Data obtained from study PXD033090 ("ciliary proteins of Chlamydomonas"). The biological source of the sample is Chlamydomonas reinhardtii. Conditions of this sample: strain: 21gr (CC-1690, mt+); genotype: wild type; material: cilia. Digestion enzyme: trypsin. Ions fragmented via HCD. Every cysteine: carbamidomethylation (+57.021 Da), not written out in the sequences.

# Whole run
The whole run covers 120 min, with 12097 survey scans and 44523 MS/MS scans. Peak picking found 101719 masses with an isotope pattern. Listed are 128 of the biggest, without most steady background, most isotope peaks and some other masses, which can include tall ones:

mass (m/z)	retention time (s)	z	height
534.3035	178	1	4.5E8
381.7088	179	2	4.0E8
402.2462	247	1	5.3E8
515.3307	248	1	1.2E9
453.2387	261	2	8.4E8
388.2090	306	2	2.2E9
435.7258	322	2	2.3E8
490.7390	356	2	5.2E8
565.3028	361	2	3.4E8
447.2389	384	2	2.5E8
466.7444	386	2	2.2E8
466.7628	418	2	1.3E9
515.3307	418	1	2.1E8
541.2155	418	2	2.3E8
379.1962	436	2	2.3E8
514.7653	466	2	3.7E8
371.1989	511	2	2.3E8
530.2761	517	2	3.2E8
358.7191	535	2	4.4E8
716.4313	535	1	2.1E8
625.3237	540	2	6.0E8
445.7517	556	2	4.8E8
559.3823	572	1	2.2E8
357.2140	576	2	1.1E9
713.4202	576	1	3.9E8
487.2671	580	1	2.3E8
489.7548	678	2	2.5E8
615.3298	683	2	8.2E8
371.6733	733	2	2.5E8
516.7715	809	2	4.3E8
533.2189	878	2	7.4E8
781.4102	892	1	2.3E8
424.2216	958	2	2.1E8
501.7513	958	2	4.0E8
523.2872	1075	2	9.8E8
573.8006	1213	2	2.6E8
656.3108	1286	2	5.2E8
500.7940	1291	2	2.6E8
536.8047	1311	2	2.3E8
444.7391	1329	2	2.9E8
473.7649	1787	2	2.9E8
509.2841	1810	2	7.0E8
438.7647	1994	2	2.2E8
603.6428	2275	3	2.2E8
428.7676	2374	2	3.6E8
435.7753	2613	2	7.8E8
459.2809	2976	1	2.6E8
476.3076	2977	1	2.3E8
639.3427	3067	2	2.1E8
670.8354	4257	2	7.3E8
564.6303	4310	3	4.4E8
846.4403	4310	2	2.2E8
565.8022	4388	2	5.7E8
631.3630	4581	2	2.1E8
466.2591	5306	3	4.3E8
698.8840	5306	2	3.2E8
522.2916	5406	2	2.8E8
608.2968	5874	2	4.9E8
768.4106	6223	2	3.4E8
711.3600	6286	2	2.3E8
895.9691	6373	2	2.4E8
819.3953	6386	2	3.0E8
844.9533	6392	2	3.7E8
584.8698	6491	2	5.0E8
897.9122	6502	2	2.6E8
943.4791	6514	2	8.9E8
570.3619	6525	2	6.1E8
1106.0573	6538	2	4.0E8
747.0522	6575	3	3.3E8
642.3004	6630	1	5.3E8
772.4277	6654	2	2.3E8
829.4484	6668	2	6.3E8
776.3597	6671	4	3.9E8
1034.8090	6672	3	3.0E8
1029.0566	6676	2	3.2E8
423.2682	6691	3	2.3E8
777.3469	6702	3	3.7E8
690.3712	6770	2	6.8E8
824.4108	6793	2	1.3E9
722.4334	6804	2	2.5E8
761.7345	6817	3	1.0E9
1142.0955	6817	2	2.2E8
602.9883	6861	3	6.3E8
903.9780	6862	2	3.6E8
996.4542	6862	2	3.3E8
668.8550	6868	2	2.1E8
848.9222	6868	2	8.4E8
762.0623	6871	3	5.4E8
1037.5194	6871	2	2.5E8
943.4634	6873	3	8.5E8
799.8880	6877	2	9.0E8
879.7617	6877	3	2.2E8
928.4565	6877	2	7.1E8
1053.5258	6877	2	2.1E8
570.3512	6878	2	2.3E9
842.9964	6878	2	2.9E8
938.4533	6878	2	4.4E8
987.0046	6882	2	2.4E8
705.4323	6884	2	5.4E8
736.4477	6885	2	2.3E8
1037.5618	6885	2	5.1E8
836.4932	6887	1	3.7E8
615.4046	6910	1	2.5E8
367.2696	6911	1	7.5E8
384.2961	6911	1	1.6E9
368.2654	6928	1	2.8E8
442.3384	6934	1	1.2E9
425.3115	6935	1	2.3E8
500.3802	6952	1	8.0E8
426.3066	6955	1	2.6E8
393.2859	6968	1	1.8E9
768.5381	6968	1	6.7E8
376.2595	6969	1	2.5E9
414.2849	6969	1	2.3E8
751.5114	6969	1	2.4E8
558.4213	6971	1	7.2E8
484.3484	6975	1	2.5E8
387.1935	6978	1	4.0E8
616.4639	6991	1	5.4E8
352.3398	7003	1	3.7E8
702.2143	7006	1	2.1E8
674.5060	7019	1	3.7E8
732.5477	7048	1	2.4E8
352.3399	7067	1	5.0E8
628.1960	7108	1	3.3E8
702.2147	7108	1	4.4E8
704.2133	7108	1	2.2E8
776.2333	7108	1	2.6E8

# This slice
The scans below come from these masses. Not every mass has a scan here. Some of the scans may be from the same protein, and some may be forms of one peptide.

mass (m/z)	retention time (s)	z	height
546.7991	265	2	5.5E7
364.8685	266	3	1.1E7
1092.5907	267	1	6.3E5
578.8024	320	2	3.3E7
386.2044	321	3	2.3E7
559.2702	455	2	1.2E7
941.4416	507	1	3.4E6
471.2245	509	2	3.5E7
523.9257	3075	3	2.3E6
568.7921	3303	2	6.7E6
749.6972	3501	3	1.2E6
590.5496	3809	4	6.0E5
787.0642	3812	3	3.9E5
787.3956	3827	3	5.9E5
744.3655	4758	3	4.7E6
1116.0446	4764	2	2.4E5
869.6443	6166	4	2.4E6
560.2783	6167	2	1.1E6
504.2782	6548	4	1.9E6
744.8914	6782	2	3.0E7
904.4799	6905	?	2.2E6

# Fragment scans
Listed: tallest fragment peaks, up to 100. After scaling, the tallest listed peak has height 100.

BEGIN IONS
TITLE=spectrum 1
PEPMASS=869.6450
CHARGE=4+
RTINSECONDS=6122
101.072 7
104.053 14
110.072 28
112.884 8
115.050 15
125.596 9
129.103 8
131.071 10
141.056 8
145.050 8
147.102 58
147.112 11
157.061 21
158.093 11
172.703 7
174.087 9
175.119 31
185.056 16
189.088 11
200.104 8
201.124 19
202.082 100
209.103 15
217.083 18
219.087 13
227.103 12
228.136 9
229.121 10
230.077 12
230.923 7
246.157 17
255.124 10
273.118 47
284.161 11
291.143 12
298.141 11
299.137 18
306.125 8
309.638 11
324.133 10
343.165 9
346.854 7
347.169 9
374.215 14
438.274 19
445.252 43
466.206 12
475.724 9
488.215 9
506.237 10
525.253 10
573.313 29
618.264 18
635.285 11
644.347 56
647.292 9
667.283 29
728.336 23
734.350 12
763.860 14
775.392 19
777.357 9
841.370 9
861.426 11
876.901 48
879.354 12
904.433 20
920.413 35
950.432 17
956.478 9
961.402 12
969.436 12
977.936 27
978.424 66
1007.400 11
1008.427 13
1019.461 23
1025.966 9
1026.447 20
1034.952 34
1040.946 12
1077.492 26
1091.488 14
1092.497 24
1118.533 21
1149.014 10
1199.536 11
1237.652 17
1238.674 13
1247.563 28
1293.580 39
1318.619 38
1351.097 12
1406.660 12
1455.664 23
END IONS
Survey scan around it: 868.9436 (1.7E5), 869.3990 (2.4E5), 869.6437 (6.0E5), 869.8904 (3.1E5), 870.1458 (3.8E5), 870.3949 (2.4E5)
Best match: SNAAGEHPDVVTDINDSPEAHAEVDEMAQAQAR at M+1
Match probability: 99%
Source protein: Uncharacterized protein (CHLRE_10g450450v5, A0A2K3DB52)
Peak labels:
101.072,Imm-Q
104.053,Imm-M
110.072,Imm-H
158.093,y1-NH3
174.087,a2
175.119,y1
185.056,b2-NH3
189.088,TD-CO internal
200.104,AQ internal
201.124,VT internal
202.082,b2
209.103,AH internal
217.083,TD internal
227.103,PE internal
228.136,IN internal
229.121,DI internal
230.077,ND internal
246.157,y2
273.118,b3
298.141,PEA internal
324.133,GEH internal
343.165,DIN internal
374.215,y3
445.252,y4
506.237,PEAHA internal
573.313,y5
644.347,y6
647.292,b13^2
667.283,b7
728.336,y13^2
763.860,y14^2
775.392,y7
876.901,y16^2
879.354,b9
904.433,y8
920.413,y17^2
950.432,a10
961.402,b10-NH3
969.436,y18-NH3^2
977.936,y18^2
978.424,b10
1019.461,y9
1025.966,y19-H2O^2
1026.447,y19-NH3^2
1034.952,y19^2
1077.492,b11
1091.488,y20^2
1118.533,y10
1149.014,y21^2
1199.536,y22^2
1247.563,y11
1293.580,b13
1318.619,y12
1406.660,b14
1455.664,y13

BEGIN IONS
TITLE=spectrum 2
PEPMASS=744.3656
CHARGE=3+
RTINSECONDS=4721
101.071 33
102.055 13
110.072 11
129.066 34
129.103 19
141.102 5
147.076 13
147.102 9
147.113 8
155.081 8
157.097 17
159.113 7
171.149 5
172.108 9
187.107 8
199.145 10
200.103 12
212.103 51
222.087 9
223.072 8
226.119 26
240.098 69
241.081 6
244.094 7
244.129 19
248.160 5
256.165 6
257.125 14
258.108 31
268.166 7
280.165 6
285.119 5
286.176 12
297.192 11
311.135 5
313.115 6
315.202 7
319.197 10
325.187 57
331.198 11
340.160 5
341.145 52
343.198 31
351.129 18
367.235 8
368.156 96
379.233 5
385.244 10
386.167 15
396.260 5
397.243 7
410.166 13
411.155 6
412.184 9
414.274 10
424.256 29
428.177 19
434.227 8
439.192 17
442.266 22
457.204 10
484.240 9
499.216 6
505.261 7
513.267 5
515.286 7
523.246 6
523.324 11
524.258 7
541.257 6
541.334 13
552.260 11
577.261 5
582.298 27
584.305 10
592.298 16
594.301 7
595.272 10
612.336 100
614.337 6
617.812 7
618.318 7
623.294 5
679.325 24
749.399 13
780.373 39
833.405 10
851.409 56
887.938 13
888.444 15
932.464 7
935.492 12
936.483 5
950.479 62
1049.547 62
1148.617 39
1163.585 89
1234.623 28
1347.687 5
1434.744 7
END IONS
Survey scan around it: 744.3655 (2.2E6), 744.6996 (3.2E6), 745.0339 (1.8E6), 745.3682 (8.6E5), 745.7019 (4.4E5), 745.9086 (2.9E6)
Best match: EQQAPNESLAPMSVHPPSPSK
Match probability: 99%
Source protein: Uncharacterized protein (CHLRE_10g450450v5, A0A2K3DB52)
Peak labels:
101.071,Imm-Q
102.055,a1
110.072,Imm-H
129.103,y1-H2O
147.113,y1
157.097,y3-H2O^2
240.098,b2-H2O
241.081,b2-NH3
258.108,b2
331.198,y3
341.145,PNE internal
368.156,b3-H2O
386.167,b3
412.184,APNE internal
428.177,PNES internal
439.192,b4-H2O
457.204,b4
515.286,y5
552.260,PMSVH internal
582.298,y11^2
612.336,y6
617.812,y12^2
618.318,y12^2+i
749.399,y7
887.938,y17^2
888.444,y17^2+i
935.492,y9
1163.585,y11
1234.623,y12
1434.744,y14

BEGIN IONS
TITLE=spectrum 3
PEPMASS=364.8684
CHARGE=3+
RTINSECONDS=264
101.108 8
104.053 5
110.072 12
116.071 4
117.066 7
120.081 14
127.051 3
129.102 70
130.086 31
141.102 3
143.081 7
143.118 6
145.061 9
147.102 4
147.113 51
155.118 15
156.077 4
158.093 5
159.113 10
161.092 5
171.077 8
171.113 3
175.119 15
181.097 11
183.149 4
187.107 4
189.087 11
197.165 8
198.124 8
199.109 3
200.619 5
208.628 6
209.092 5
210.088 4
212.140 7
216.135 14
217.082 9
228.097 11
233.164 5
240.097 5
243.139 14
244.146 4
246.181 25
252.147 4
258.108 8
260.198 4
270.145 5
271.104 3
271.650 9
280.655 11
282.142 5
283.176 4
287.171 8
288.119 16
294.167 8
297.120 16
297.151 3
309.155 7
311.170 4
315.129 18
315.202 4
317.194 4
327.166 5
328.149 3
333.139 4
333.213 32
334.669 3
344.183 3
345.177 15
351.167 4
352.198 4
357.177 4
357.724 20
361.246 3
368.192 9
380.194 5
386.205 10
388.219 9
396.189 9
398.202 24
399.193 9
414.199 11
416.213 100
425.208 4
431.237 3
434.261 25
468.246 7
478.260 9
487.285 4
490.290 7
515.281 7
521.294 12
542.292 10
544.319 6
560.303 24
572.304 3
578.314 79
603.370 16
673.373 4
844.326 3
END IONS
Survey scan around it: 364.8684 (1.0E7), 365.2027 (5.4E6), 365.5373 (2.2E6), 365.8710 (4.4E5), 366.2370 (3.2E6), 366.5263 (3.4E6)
Best match: KSEAVGSTSVK
Match probability: 99%
Source protein: Uncharacterized protein (CHLRE_10g450450v5, A0A2K3DB52)
Peak labels:
101.108,a1
117.066,GS-CO internal
127.051,GS-H2O internal
129.102,y1-H2O
130.086,y1-NH3
143.118,AV-CO internal
145.061,GS internal
147.113,y1
159.113,SV-CO internal
161.092,ST-CO internal
171.077,ST-H2O internal
171.113,AV internal
187.107,SV internal
189.087,ST internal
198.124,b2-H2O
199.109,b2-NH3
208.628,y4-H2O^2
216.135,b2
217.082,SE internal
246.181,y2
252.147,y5-H2O^2
280.655,y6-H2O^2
288.119,SEA internal
315.202,y3-H2O
327.166,b3-H2O
328.149,b3-NH3
333.139,GSTS internal
333.213,y3
345.177,b3
357.177,EAVG internal
388.219,a4
398.202,b4-H2O
416.213,b4
434.261,y4
487.285,a5
515.281,b5
521.294,y5
560.303,y6-H2O
572.304,b6
578.314,y6

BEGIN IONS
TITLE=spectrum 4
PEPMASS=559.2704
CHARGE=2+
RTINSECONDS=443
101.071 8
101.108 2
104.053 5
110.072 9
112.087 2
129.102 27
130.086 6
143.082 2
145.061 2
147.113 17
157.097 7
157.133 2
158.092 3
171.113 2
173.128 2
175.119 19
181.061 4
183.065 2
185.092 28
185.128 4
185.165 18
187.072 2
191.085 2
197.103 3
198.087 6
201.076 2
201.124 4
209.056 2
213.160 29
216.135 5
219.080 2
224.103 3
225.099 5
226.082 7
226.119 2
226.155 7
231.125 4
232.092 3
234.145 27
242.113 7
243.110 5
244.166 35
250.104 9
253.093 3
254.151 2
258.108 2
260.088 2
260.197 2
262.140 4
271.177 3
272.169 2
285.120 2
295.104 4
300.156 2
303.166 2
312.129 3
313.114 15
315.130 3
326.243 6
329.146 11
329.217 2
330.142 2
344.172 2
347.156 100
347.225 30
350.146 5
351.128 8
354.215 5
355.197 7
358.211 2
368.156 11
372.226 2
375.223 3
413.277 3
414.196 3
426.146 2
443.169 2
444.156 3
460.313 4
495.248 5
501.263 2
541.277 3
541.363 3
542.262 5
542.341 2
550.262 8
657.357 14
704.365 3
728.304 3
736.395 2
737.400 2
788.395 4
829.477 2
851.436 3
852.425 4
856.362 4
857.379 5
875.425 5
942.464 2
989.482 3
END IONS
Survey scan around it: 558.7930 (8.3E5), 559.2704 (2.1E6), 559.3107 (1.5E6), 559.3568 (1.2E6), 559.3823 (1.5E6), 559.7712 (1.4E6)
Best match: QNSMVGEQPK
Match probability: 99%
Source protein: Uncharacterized protein (CHLRE_10g450450v5, A0A2K3DB52)
Peak labels:
101.071,a1
101.108,Imm-K
104.053,Imm-M
129.102,y1-H2O
130.086,y1-NH3
147.113,y1
225.099,b2-H2O
226.082,b2-NH3
226.155,y2-H2O
243.110,b2
244.166,y2
312.129,b3-H2O
313.114,b3-NH3
315.130,GEQ internal
330.142,b3
354.215,y3-H2O
355.197,y3-NH3
372.226,y3
414.196,VGEQ internal
443.169,b4-H2O
444.156,b4-NH3
495.248,y9^2
501.263,y4
550.262,precursor-H2O^2
657.357,y6
728.304,b7-H2O
788.395,y7
856.362,b8-H2O
875.425,y8
989.482,y9

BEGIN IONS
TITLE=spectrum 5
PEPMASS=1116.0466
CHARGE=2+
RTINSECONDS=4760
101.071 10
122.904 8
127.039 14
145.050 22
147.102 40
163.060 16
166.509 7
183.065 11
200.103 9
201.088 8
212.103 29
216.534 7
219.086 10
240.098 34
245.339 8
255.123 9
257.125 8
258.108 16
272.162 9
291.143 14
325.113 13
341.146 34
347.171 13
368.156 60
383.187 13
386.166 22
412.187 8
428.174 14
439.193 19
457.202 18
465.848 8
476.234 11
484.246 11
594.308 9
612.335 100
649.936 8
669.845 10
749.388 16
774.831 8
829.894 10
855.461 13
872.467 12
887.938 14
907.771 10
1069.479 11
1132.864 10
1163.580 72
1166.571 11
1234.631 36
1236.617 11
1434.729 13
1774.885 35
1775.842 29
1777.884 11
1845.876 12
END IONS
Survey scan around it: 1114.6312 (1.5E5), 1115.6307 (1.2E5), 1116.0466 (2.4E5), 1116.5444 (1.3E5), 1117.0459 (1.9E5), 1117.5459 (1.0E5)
Same neutral mass as scan 2, at another charge. Recurring here: scan 2's b3, b4, y6, y7, y11, y12, y14 and y17^2.
Best match: EQQAPNESLAPMSVHPPSPSK
Match probability: 90%
Source protein: Uncharacterized protein (CHLRE_10g450450v5, A0A2K3DB52)
Peak labels:
101.071,Imm-Q
200.103,QA internal
212.103,PN internal
240.098,b2-H2O
257.125,QQ internal
258.108,b2
341.146,PNE internal
368.156,b3-H2O
386.166,b3
428.174,PNES internal
439.193,b4-H2O
457.202,b4
612.335,y6
749.388,y7
887.938,y17^2
1163.580,y11
1234.631,y12
1434.729,y14
1774.885,y17

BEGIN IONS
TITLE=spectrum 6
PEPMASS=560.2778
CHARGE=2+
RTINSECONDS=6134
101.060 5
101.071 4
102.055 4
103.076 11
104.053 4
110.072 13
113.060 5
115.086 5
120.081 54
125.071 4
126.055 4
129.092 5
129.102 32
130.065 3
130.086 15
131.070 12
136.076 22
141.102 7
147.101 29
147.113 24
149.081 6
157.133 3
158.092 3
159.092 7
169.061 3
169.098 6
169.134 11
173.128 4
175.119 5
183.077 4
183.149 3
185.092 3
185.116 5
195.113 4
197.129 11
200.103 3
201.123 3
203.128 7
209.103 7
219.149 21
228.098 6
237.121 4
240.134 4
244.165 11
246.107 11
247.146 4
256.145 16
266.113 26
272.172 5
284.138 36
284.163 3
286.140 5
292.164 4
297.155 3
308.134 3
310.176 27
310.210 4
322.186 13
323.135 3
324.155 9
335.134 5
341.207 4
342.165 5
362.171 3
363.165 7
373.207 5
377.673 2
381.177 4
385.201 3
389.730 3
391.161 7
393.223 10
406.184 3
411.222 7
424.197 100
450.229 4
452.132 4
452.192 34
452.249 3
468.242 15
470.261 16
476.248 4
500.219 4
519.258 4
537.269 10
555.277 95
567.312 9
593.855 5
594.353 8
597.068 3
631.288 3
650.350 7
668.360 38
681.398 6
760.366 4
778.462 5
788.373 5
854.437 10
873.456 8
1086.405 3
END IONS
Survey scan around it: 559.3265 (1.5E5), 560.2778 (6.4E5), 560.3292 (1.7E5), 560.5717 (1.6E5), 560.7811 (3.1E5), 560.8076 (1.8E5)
Best match: (pyro)-QGPWLSGTYK
Match probability: 99%
Source protein: Uncharacterized protein (CHLRE_10g450450v5, A0A2K3DB52)
Peak labels:
101.071,Imm-Q
129.102,y1-H2O
130.086,y1-NH3
136.076,Imm-Y
147.113,y1
159.092,Imm-W
169.061,b2
228.098,SGT-H2O internal
246.107,SGT internal
266.113,b3
292.164,y2-H2O
310.176,y2
411.222,y3
424.197,a4
450.229,y4-H2O
452.192,b4
468.242,y4
476.248,y8^2
537.269,y5-H2O
555.277,y5
650.350,y6-H2O
668.360,y6
854.437,y7

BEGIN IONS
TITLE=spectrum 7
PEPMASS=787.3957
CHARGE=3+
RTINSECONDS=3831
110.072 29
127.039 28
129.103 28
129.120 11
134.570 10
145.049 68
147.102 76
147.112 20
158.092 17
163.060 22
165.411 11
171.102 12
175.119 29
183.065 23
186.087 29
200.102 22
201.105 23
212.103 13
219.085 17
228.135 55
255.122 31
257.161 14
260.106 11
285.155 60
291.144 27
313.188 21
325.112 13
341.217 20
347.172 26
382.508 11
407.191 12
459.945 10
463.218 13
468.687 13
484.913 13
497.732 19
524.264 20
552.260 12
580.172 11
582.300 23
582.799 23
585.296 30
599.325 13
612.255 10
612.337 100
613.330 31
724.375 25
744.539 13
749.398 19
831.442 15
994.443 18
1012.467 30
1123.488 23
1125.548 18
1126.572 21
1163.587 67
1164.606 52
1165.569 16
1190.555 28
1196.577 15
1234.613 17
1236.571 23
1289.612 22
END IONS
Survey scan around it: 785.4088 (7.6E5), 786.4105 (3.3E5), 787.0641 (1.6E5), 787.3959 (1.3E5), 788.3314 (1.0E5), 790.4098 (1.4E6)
Best match: KEQQAPNESLAPMSVHPPSPSK at M+1
Match probability: 90%
Source protein: Uncharacterized protein (CHLRE_10g450450v5, A0A2K3DB52)
Peak labels:
110.072,Imm-H
129.103,y1-H2O
147.112,y1
201.105,y4-NH3^2
313.188,y3-H2O
463.218,b8^2
497.732,b9-H2O^2
552.260,PMSVH internal
582.300,y11^2
582.799,y11^2+i
585.296,b5
612.337,y6
749.398,y7
831.442,y8-NH3
994.443,b9-H2O
1012.467,b9
1125.548,b10
1163.587,y11
1196.577,b11
1234.613,y12

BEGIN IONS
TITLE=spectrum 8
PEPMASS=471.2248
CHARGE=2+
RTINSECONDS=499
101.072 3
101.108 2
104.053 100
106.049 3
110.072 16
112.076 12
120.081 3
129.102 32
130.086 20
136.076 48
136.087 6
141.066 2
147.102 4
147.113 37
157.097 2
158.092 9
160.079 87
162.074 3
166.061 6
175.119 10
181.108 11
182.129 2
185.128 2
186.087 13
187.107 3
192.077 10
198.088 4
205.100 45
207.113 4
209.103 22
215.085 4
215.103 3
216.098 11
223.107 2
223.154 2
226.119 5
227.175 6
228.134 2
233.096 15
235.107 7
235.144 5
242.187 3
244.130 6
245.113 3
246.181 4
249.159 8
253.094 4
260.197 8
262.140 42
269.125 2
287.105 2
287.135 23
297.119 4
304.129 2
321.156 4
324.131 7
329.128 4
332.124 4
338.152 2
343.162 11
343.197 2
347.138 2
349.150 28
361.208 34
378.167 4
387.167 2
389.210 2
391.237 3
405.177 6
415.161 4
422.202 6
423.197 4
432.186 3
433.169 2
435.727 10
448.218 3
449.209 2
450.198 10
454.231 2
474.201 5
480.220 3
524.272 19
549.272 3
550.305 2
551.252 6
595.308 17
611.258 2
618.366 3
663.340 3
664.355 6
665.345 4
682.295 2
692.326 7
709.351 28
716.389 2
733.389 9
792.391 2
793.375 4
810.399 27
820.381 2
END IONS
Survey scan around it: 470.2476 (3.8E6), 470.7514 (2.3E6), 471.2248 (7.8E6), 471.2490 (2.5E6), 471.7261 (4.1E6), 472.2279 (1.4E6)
Best match: MTNAYVDK
Match probability: 99%
Source protein: Uncharacterized protein (CHLRE_10g450450v5, A0A2K3DB52)
Peak labels:
101.108,Imm-K
104.053,Imm-M
129.102,y1-H2O
130.086,y1-NH3
136.076,Imm-Y
147.113,y1
158.092,NA-CO internal
186.087,NA internal
187.107,VD-CO internal
198.088,TN-H2O internal
205.100,a2
207.113,AY-CO internal
215.085,b2-H2O
215.103,VD internal
216.098,TN internal
233.096,b2
235.107,AY internal
244.130,y2-H2O
245.113,y2-NH3
262.140,y2
269.125,TNA-H2O internal
287.135,TNA internal
329.128,b3-H2O
343.197,y3-H2O
347.138,b3
349.150,NAY internal
361.208,y3
378.167,YVD internal
448.218,NAYV internal
450.198,TNAY internal
524.272,y4
595.308,y5
692.326,y6-NH3
709.351,y6
792.391,y7-H2O
793.375,y7-NH3
810.399,y7

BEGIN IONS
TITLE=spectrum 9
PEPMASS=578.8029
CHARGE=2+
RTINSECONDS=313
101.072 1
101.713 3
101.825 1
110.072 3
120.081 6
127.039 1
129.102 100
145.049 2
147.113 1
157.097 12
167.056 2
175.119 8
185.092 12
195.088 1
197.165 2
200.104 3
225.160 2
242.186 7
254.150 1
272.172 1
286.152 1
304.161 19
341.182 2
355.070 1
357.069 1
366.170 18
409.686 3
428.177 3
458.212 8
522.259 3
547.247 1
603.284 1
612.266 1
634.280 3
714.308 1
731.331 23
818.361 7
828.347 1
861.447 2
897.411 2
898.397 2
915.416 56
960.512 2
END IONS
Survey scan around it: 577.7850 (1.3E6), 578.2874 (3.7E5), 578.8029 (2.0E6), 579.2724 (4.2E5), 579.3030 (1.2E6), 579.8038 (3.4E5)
Best match: LKPSPSQDER
Match probability: 99%
Source protein: Uncharacterized protein (CHLRE_10g450450v5, A0A2K3DB52)
Peak labels:
101.072,Imm-Q
157.097,PS-CO internal
175.119,y1
185.092,PS internal
225.160,b2-NH3
242.186,b2
286.152,y2-H2O
304.161,y2
366.170,y6^2
409.686,y7^2
428.177,PSQD internal
458.212,y8^2
522.259,y9^2
547.247,y4
612.266,PSPSQD internal
634.280,y5
714.308,y6-NH3
731.331,y6
818.361,y7
897.411,y8-H2O
898.397,y8-NH3
915.416,y8

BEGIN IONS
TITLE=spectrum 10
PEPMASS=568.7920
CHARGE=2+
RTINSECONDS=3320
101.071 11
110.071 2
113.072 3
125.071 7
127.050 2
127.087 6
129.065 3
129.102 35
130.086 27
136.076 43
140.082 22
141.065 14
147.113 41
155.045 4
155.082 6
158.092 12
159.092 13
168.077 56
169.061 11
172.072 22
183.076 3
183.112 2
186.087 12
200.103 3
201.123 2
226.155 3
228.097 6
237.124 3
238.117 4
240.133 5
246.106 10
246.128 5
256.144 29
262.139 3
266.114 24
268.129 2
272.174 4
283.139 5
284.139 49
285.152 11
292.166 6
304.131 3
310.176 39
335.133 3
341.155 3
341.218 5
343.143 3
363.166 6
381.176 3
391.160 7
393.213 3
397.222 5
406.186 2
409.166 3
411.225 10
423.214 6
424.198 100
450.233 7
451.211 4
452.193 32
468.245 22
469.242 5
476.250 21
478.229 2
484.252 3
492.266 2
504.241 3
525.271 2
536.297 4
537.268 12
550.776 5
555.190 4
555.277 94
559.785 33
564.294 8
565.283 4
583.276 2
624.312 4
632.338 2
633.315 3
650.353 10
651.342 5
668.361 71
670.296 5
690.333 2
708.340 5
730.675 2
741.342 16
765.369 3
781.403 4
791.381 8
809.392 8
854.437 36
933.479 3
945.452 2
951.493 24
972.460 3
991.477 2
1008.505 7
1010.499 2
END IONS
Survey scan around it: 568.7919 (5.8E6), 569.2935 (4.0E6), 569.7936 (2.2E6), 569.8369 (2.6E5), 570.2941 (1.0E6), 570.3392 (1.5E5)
Compared with scan 6, this peptide measures about 17.03 Da heavier. The peaks in common include that scan's y1, y2, y3, y4, y5, y6, y7 and y8^2. Moved by the same mass: scan 6's b2 to 186.087, b3 to 283.139.
Best match: QGPWLSGTYK
Match probability: 99%
Source protein: Uncharacterized protein (CHLRE_10g450450v5, A0A2K3DB52)
Peak labels:
101.071,a1
127.087,GP-CO internal
129.102,y1-H2O
130.086,y1-NH3
136.076,Imm-Y
147.113,y1
155.082,GP internal
158.092,a2
159.092,Imm-W
168.077,b2-H2O
169.061,b2-NH3
183.112,LS-H2O internal
186.087,b2
201.123,LS internal
228.097,SGT-H2O internal
246.106,SGT internal
256.144,PW-CO internal
266.114,b3-NH3
283.139,b3
284.139,PW internal
292.166,y2-H2O
310.176,y2
393.213,y3-H2O
397.222,PWL internal
411.225,y3
450.233,y4-H2O
451.211,b4-H2O
452.193,b4-NH3
468.245,y4
476.250,y8^2
484.252,PWLS internal
537.268,y5-H2O
555.277,y5
559.785,precursor-H2O^2
564.294,b5-H2O
650.353,y6-H2O
668.361,y6
708.340,b7-H2O
809.392,b8-H2O
854.437,y7
933.479,y8-H2O
951.493,y8
972.460,b9-H2O
1008.505,y9

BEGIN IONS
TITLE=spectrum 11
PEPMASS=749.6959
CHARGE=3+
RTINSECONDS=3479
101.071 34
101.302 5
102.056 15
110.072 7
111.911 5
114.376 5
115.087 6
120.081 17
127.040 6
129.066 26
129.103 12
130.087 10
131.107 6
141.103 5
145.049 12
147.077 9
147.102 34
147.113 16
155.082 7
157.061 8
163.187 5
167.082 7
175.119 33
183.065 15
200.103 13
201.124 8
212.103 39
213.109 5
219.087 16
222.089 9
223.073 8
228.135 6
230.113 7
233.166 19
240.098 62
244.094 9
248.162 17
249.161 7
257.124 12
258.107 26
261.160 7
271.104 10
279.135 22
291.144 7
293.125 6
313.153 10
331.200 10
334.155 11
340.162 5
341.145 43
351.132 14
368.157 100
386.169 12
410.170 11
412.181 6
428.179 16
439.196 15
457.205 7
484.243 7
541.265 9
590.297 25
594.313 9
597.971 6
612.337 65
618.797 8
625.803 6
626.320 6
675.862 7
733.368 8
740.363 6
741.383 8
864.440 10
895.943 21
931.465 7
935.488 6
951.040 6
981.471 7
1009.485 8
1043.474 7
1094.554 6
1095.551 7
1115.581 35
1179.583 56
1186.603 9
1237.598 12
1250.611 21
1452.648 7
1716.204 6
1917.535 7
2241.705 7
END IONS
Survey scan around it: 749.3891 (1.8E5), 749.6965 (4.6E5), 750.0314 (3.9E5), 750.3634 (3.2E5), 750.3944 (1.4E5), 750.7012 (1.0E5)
Against scan 5, this peptide measures about 15.99 Da heavier. Shared peaks include scan 5's b2, b3, b4 and y6. Shifted by that mass, divided by the ion's charge: scan 5's y11 to 1179.583, y12 to 1250.611, y17^2 to 895.943.
Best match: EQQAPNESLAPM(ox)SVHPPSPSK
Match probability: 90%
Source protein: Uncharacterized protein (CHLRE_10g450450v5, A0A2K3DB52)
Peak labels:
101.071,Imm-Q
102.056,a1
110.072,Imm-H
129.103,y1-H2O
130.087,y1-NH3
147.113,y1
230.113,a2
240.098,b2-H2O
258.107,b2
331.200,y3
341.145,PNE internal
368.157,b3-H2O
386.169,b3
412.181,APNE internal
428.179,PNES internal
439.196,b4-H2O
457.205,b4
541.265,PNESL internal
590.297,y11^2
594.313,y6-H2O
612.337,y6
625.803,y12^2
895.943,y17^2
931.465,y18^2
935.488,y9
1115.581,y11-CH4SO
1179.583,y11
1250.611,y12

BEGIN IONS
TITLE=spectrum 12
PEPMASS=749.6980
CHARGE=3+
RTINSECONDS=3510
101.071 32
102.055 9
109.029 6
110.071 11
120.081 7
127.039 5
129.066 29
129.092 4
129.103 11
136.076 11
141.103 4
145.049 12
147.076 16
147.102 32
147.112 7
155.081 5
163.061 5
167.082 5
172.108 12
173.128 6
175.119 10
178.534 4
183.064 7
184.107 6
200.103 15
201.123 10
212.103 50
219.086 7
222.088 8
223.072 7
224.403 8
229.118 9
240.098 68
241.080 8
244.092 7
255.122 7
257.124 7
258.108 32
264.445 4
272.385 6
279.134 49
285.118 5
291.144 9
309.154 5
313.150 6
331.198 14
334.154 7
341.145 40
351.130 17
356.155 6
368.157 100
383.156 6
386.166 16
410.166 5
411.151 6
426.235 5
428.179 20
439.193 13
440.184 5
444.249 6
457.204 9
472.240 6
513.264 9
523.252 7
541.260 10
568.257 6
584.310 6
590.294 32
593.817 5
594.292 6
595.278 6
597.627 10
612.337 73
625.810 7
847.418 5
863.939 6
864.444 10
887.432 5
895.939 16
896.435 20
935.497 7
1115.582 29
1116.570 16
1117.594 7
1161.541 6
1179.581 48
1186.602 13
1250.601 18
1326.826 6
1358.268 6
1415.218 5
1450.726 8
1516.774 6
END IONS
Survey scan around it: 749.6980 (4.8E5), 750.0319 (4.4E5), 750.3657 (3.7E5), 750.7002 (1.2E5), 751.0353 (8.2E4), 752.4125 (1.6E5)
The same precursor as scan 11. Shared peaks include scan 11's y3, y6, y9, y11, y11^2, y12, y12^2 and y17^2.
Best match: EQQAPNESLAPM(ox)SVHPPSPSK
Match probability: 99%
Source protein: Uncharacterized protein (CHLRE_10g450450v5, A0A2K3DB52)
Peak labels:
101.071,Imm-Q
102.055,a1
110.071,Imm-H
129.103,y1-H2O
147.112,y1
240.098,b2-H2O
241.080,b2-NH3
258.108,b2
331.198,y3
341.145,PNE internal
368.157,b3-H2O
386.166,b3
428.179,PNES internal
439.193,b4-H2O
440.184,b4-NH3
457.204,b4
541.260,PNESL internal
568.257,PM(ox)SVH internal
590.294,y11^2
593.817,y12-CH4SO^2
612.337,y6
625.810,y12^2
847.418,y16^2
863.939,y17-CH4SO^2
864.444,y17-CH4SO^2+i
887.432,y17-NH3^2
895.939,y17^2
896.435,y17^2+i
935.497,y9
1115.582,y11-CH4SO
1179.581,y11
1250.601,y12
1450.726,y14

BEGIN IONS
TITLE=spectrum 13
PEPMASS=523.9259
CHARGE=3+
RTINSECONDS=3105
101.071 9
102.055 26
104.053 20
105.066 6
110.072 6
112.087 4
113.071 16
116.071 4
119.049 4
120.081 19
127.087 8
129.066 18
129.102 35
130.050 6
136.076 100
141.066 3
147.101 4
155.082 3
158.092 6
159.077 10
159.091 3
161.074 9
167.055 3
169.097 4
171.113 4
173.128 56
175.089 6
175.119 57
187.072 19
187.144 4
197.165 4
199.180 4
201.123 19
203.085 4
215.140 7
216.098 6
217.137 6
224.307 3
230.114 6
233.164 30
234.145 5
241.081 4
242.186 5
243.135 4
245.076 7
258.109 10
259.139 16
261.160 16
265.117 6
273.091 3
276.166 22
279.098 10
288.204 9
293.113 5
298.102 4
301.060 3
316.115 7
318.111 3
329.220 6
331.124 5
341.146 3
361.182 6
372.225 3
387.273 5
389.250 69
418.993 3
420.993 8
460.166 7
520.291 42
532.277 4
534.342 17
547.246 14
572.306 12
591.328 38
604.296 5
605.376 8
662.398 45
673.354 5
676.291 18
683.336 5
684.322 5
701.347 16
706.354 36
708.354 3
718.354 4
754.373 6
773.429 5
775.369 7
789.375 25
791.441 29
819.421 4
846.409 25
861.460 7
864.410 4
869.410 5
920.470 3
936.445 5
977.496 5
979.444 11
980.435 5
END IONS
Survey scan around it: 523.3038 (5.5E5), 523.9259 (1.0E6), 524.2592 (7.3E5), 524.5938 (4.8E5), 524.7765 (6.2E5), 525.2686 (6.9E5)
Best match: KISQDEYDAMITR
Match probability: 99%
Source protein: Uncharacterized protein (CHLRE_10g450450v5, A0A2K3DB52)
Peak labels:
101.071,Imm-Q
102.055,Imm-E
104.053,Imm-M
112.087,Imm-R-NH3
136.076,Imm-Y
158.092,y1-NH3
159.077,DA-CO internal
173.128,IS-CO internal
175.089,AM-CO internal
175.119,y1
187.072,DA internal
187.144,IT-CO internal
201.123,IS internal
203.085,AM internal
215.140,IT internal
216.098,SQ internal
242.186,b2
245.076,DE internal
259.139,y2-NH3
265.117,EY-CO internal
276.166,y2
279.098,YD internal
293.113,EY internal
318.111,DAM internal
329.220,b3
331.124,SQD internal
372.225,y3-NH3
389.250,y3
460.166,SQDE internal
520.291,y4
572.306,b5
591.328,y5
673.354,a6
683.336,b6-H2O
684.322,b6-NH3
701.347,b6
706.354,y6
864.410,b7
869.410,y7
979.444,b8
Probable second peptide in the scan: AGEEGAFVLR (2+, m/z 524.78): b2 129.066, b3 258.109, y2 288.204, y3 387.273, y4 534.342, y5 605.376, y6 662.398, y7 791.441

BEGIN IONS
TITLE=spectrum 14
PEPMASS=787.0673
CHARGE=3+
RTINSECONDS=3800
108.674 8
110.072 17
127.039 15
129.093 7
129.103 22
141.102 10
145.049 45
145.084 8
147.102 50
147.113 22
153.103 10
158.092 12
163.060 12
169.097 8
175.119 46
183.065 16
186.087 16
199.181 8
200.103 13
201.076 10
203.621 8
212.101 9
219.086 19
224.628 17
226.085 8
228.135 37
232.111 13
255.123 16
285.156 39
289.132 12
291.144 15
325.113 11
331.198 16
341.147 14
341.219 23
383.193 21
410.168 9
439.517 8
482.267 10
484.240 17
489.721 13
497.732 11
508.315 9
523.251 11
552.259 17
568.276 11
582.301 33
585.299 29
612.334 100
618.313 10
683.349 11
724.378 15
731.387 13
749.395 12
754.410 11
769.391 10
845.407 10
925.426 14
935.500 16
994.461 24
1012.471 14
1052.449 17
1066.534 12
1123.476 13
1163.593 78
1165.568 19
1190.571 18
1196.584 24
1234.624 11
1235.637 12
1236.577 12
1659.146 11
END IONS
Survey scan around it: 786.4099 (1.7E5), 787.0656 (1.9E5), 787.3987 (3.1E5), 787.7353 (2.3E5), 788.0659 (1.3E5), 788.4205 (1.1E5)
Compared with scan 5, the neutral mass is about 128.10 Da heavier. The peaks in common include that scan's y6, y7, y11 and y12. Shifted by that mass: that scan's b4 to 585.299 (b5 here).
Best match: KEQQAPNESLAPMSVHPPSPSK
Match probability: 99%
Source protein: Uncharacterized protein (CHLRE_10g450450v5, A0A2K3DB52)
Peak labels:
110.072,Imm-H
129.103,y1-H2O
147.113,y1
331.198,y3
341.147,PNE internal
497.732,b9-H2O^2
552.259,PMSVH internal
568.276,b5-NH3
582.301,y11^2
585.299,b5
612.334,y6
731.387,y7-H2O
749.395,y7
925.426,b8
935.500,y9
994.461,b9-H2O
1012.471,b9
1066.534,y10
1163.593,y11
1196.584,b11
1234.624,y12
1235.637,y12+i

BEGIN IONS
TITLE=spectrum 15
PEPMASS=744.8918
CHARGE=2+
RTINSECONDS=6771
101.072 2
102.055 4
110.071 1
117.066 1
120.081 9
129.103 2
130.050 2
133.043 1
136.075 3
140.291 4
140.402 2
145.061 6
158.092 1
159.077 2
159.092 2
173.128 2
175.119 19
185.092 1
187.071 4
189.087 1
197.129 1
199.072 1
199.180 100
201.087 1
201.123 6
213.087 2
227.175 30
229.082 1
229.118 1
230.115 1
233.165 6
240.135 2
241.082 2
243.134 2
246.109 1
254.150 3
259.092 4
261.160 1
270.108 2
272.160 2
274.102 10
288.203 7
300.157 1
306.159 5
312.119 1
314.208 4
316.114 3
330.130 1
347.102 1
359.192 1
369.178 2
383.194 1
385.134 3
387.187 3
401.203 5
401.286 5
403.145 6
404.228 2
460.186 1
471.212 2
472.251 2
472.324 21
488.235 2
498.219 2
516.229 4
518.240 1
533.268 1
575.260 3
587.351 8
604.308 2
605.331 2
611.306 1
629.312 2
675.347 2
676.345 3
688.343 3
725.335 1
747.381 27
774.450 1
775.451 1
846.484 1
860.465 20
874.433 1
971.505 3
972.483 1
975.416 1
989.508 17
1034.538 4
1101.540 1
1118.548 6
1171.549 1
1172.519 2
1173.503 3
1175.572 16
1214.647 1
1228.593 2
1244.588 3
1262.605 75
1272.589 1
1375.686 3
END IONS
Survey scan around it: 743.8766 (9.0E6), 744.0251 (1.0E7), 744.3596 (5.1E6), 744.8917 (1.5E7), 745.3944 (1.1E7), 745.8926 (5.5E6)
Best match: IISGEELCDALLR
Match probability: 99%
Source protein: Uncharacterized protein (CHLRE_10g450450v5, A0A2K3DB52)
Peak labels:
102.055,Imm-E
117.066,SG-CO internal
133.043,Imm-C(cam)
145.061,SG internal
158.092,y1-NH3
159.077,GE-CO internal
173.128,IS-CO internal
175.119,y1
187.071,GE internal
199.180,a2
201.123,IS internal
227.175,b2
241.082,EE-H2O internal
243.134,EL internal
259.092,EE internal
274.102,SGE internal
288.203,y2
300.157,DAL internal
314.208,b3
316.114,GEE internal
347.102,CDA internal
387.187,ISGE internal
401.286,y3
403.145,SGEE internal
460.186,LCDA internal
472.324,y4
587.351,y5
611.306,b6-H2O
629.312,b6
688.343,y12^2
747.381,y6
860.465,y7
971.505,y8-H2O
972.483,y8-NH3
989.508,y8
1118.548,y9
1175.572,y10
1244.588,y11-H2O
1262.605,y11
1375.686,y12

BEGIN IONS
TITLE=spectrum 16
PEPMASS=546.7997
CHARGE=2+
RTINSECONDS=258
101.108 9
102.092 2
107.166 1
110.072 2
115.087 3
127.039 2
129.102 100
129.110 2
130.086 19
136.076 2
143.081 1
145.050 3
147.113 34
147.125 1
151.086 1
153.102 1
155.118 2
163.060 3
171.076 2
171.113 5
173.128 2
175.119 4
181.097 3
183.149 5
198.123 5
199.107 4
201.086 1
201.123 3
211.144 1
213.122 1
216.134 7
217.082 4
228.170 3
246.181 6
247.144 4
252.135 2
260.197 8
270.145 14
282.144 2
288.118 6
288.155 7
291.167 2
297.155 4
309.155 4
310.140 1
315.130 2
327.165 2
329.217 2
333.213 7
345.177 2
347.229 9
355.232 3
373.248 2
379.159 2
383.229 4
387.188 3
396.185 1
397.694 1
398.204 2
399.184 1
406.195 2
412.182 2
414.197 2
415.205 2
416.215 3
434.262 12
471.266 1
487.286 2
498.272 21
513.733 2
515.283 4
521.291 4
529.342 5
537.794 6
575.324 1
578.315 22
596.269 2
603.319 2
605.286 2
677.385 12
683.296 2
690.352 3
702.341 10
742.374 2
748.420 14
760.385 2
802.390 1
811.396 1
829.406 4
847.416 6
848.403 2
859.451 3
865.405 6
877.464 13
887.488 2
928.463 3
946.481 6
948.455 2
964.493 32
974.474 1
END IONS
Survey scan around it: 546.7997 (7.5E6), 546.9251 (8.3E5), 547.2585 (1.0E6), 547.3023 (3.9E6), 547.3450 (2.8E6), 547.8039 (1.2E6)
Same neutral mass as scan 3, in a different charge state and at about the same time. The peaks in common include scan 3's b4, b5, y1, y2, y3, y4, y5 and y6.
Best match: KSEAVGSTSVK
Match probability: 99%
Source protein: Uncharacterized protein (CHLRE_10g450450v5, A0A2K3DB52)
Peak labels:
101.108,a1
129.102,y1-H2O
130.086,y1-NH3
147.113,y1
171.113,AV internal
198.123,b2-H2O
199.107,b2-NH3
201.086,EA internal
216.134,b2
217.082,SE internal
228.170,y2-H2O
246.181,y2
270.145,TSV-H2O internal
288.118,SEA internal
288.155,TSV internal
327.165,b3-H2O
333.213,y3
345.177,b3
387.188,SEAV internal
398.204,b4-H2O
399.184,b4-NH3
415.205,b9-H2O^2
416.215,b4
434.262,y4
487.286,a5
515.283,b5
521.291,y5
537.794,precursor-H2O^2
578.315,y6
677.385,y7
742.374,b8-H2O
748.420,y8
760.385,b8
829.406,b9-H2O
847.416,b9
859.451,y9-H2O
877.464,y9
946.481,b10
964.493,y10

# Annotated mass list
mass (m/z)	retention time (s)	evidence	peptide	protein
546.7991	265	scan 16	KSEAVGSTSVK	Uncharacterized protein (A0A2K3DB52)
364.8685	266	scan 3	KSEAVGSTSVK	Uncharacterized protein (A0A2K3DB52)
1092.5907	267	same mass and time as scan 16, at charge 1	KSEAVGSTSVK	Uncharacterized protein (A0A2K3DB52)
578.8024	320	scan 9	LKPSPSQDER	Uncharacterized protein (A0A2K3DB52)
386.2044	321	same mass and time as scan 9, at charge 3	LKPSPSQDER	Uncharacterized protein (A0A2K3DB52)
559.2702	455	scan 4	QNSMVGEQPK	Uncharacterized protein (A0A2K3DB52)
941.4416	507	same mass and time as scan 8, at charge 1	MTNAYVDK	Uncharacterized protein (A0A2K3DB52)
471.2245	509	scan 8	MTNAYVDK	Uncharacterized protein (A0A2K3DB52)
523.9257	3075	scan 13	KISQDEYDAMITR	Uncharacterized protein (A0A2K3DB52)
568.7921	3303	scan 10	QGPWLSGTYK	Uncharacterized protein (A0A2K3DB52)
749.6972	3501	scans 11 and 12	EQQAPNESLAPM(ox)SVHPPSPSK	Uncharacterized protein (A0A2K3DB52)
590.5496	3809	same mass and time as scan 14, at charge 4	KEQQAPNESLAPMSVHPPSPSK	Uncharacterized protein (A0A2K3DB52)
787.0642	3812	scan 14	KEQQAPNESLAPMSVHPPSPSK	Uncharacterized protein (A0A2K3DB52)
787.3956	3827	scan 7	KEQQAPNESLAPMSVHPPSPSK at M+1	Uncharacterized protein (A0A2K3DB52)
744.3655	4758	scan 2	EQQAPNESLAPMSVHPPSPSK	Uncharacterized protein (A0A2K3DB52)
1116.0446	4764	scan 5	EQQAPNESLAPMSVHPPSPSK	Uncharacterized protein (A0A2K3DB52)
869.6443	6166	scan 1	SNAAGEHPDVVTDINDSPEAHAEVDEMAQAQAR at M+1	Uncharacterized protein (A0A2K3DB52)
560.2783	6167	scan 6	(pyro)-QGPWLSGTYK	Uncharacterized protein (A0A2K3DB52)
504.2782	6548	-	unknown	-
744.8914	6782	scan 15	IISGEELCDALLR	Uncharacterized protein (A0A2K3DB52)
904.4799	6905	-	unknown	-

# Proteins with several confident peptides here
- Scans 1, 2, 3, 4, 5, 6, 7, 8, 9, 10, 11, 12, 13, 14, 15 and 16: 10 peptides of Uncharacterized protein (CHLRE_10g450450v5, A0A2K3DB52). These scans cover residues 212-222, 275-307, 314-333, 353-374, 377-386, 393-413 and 435-447 of its 524 residues.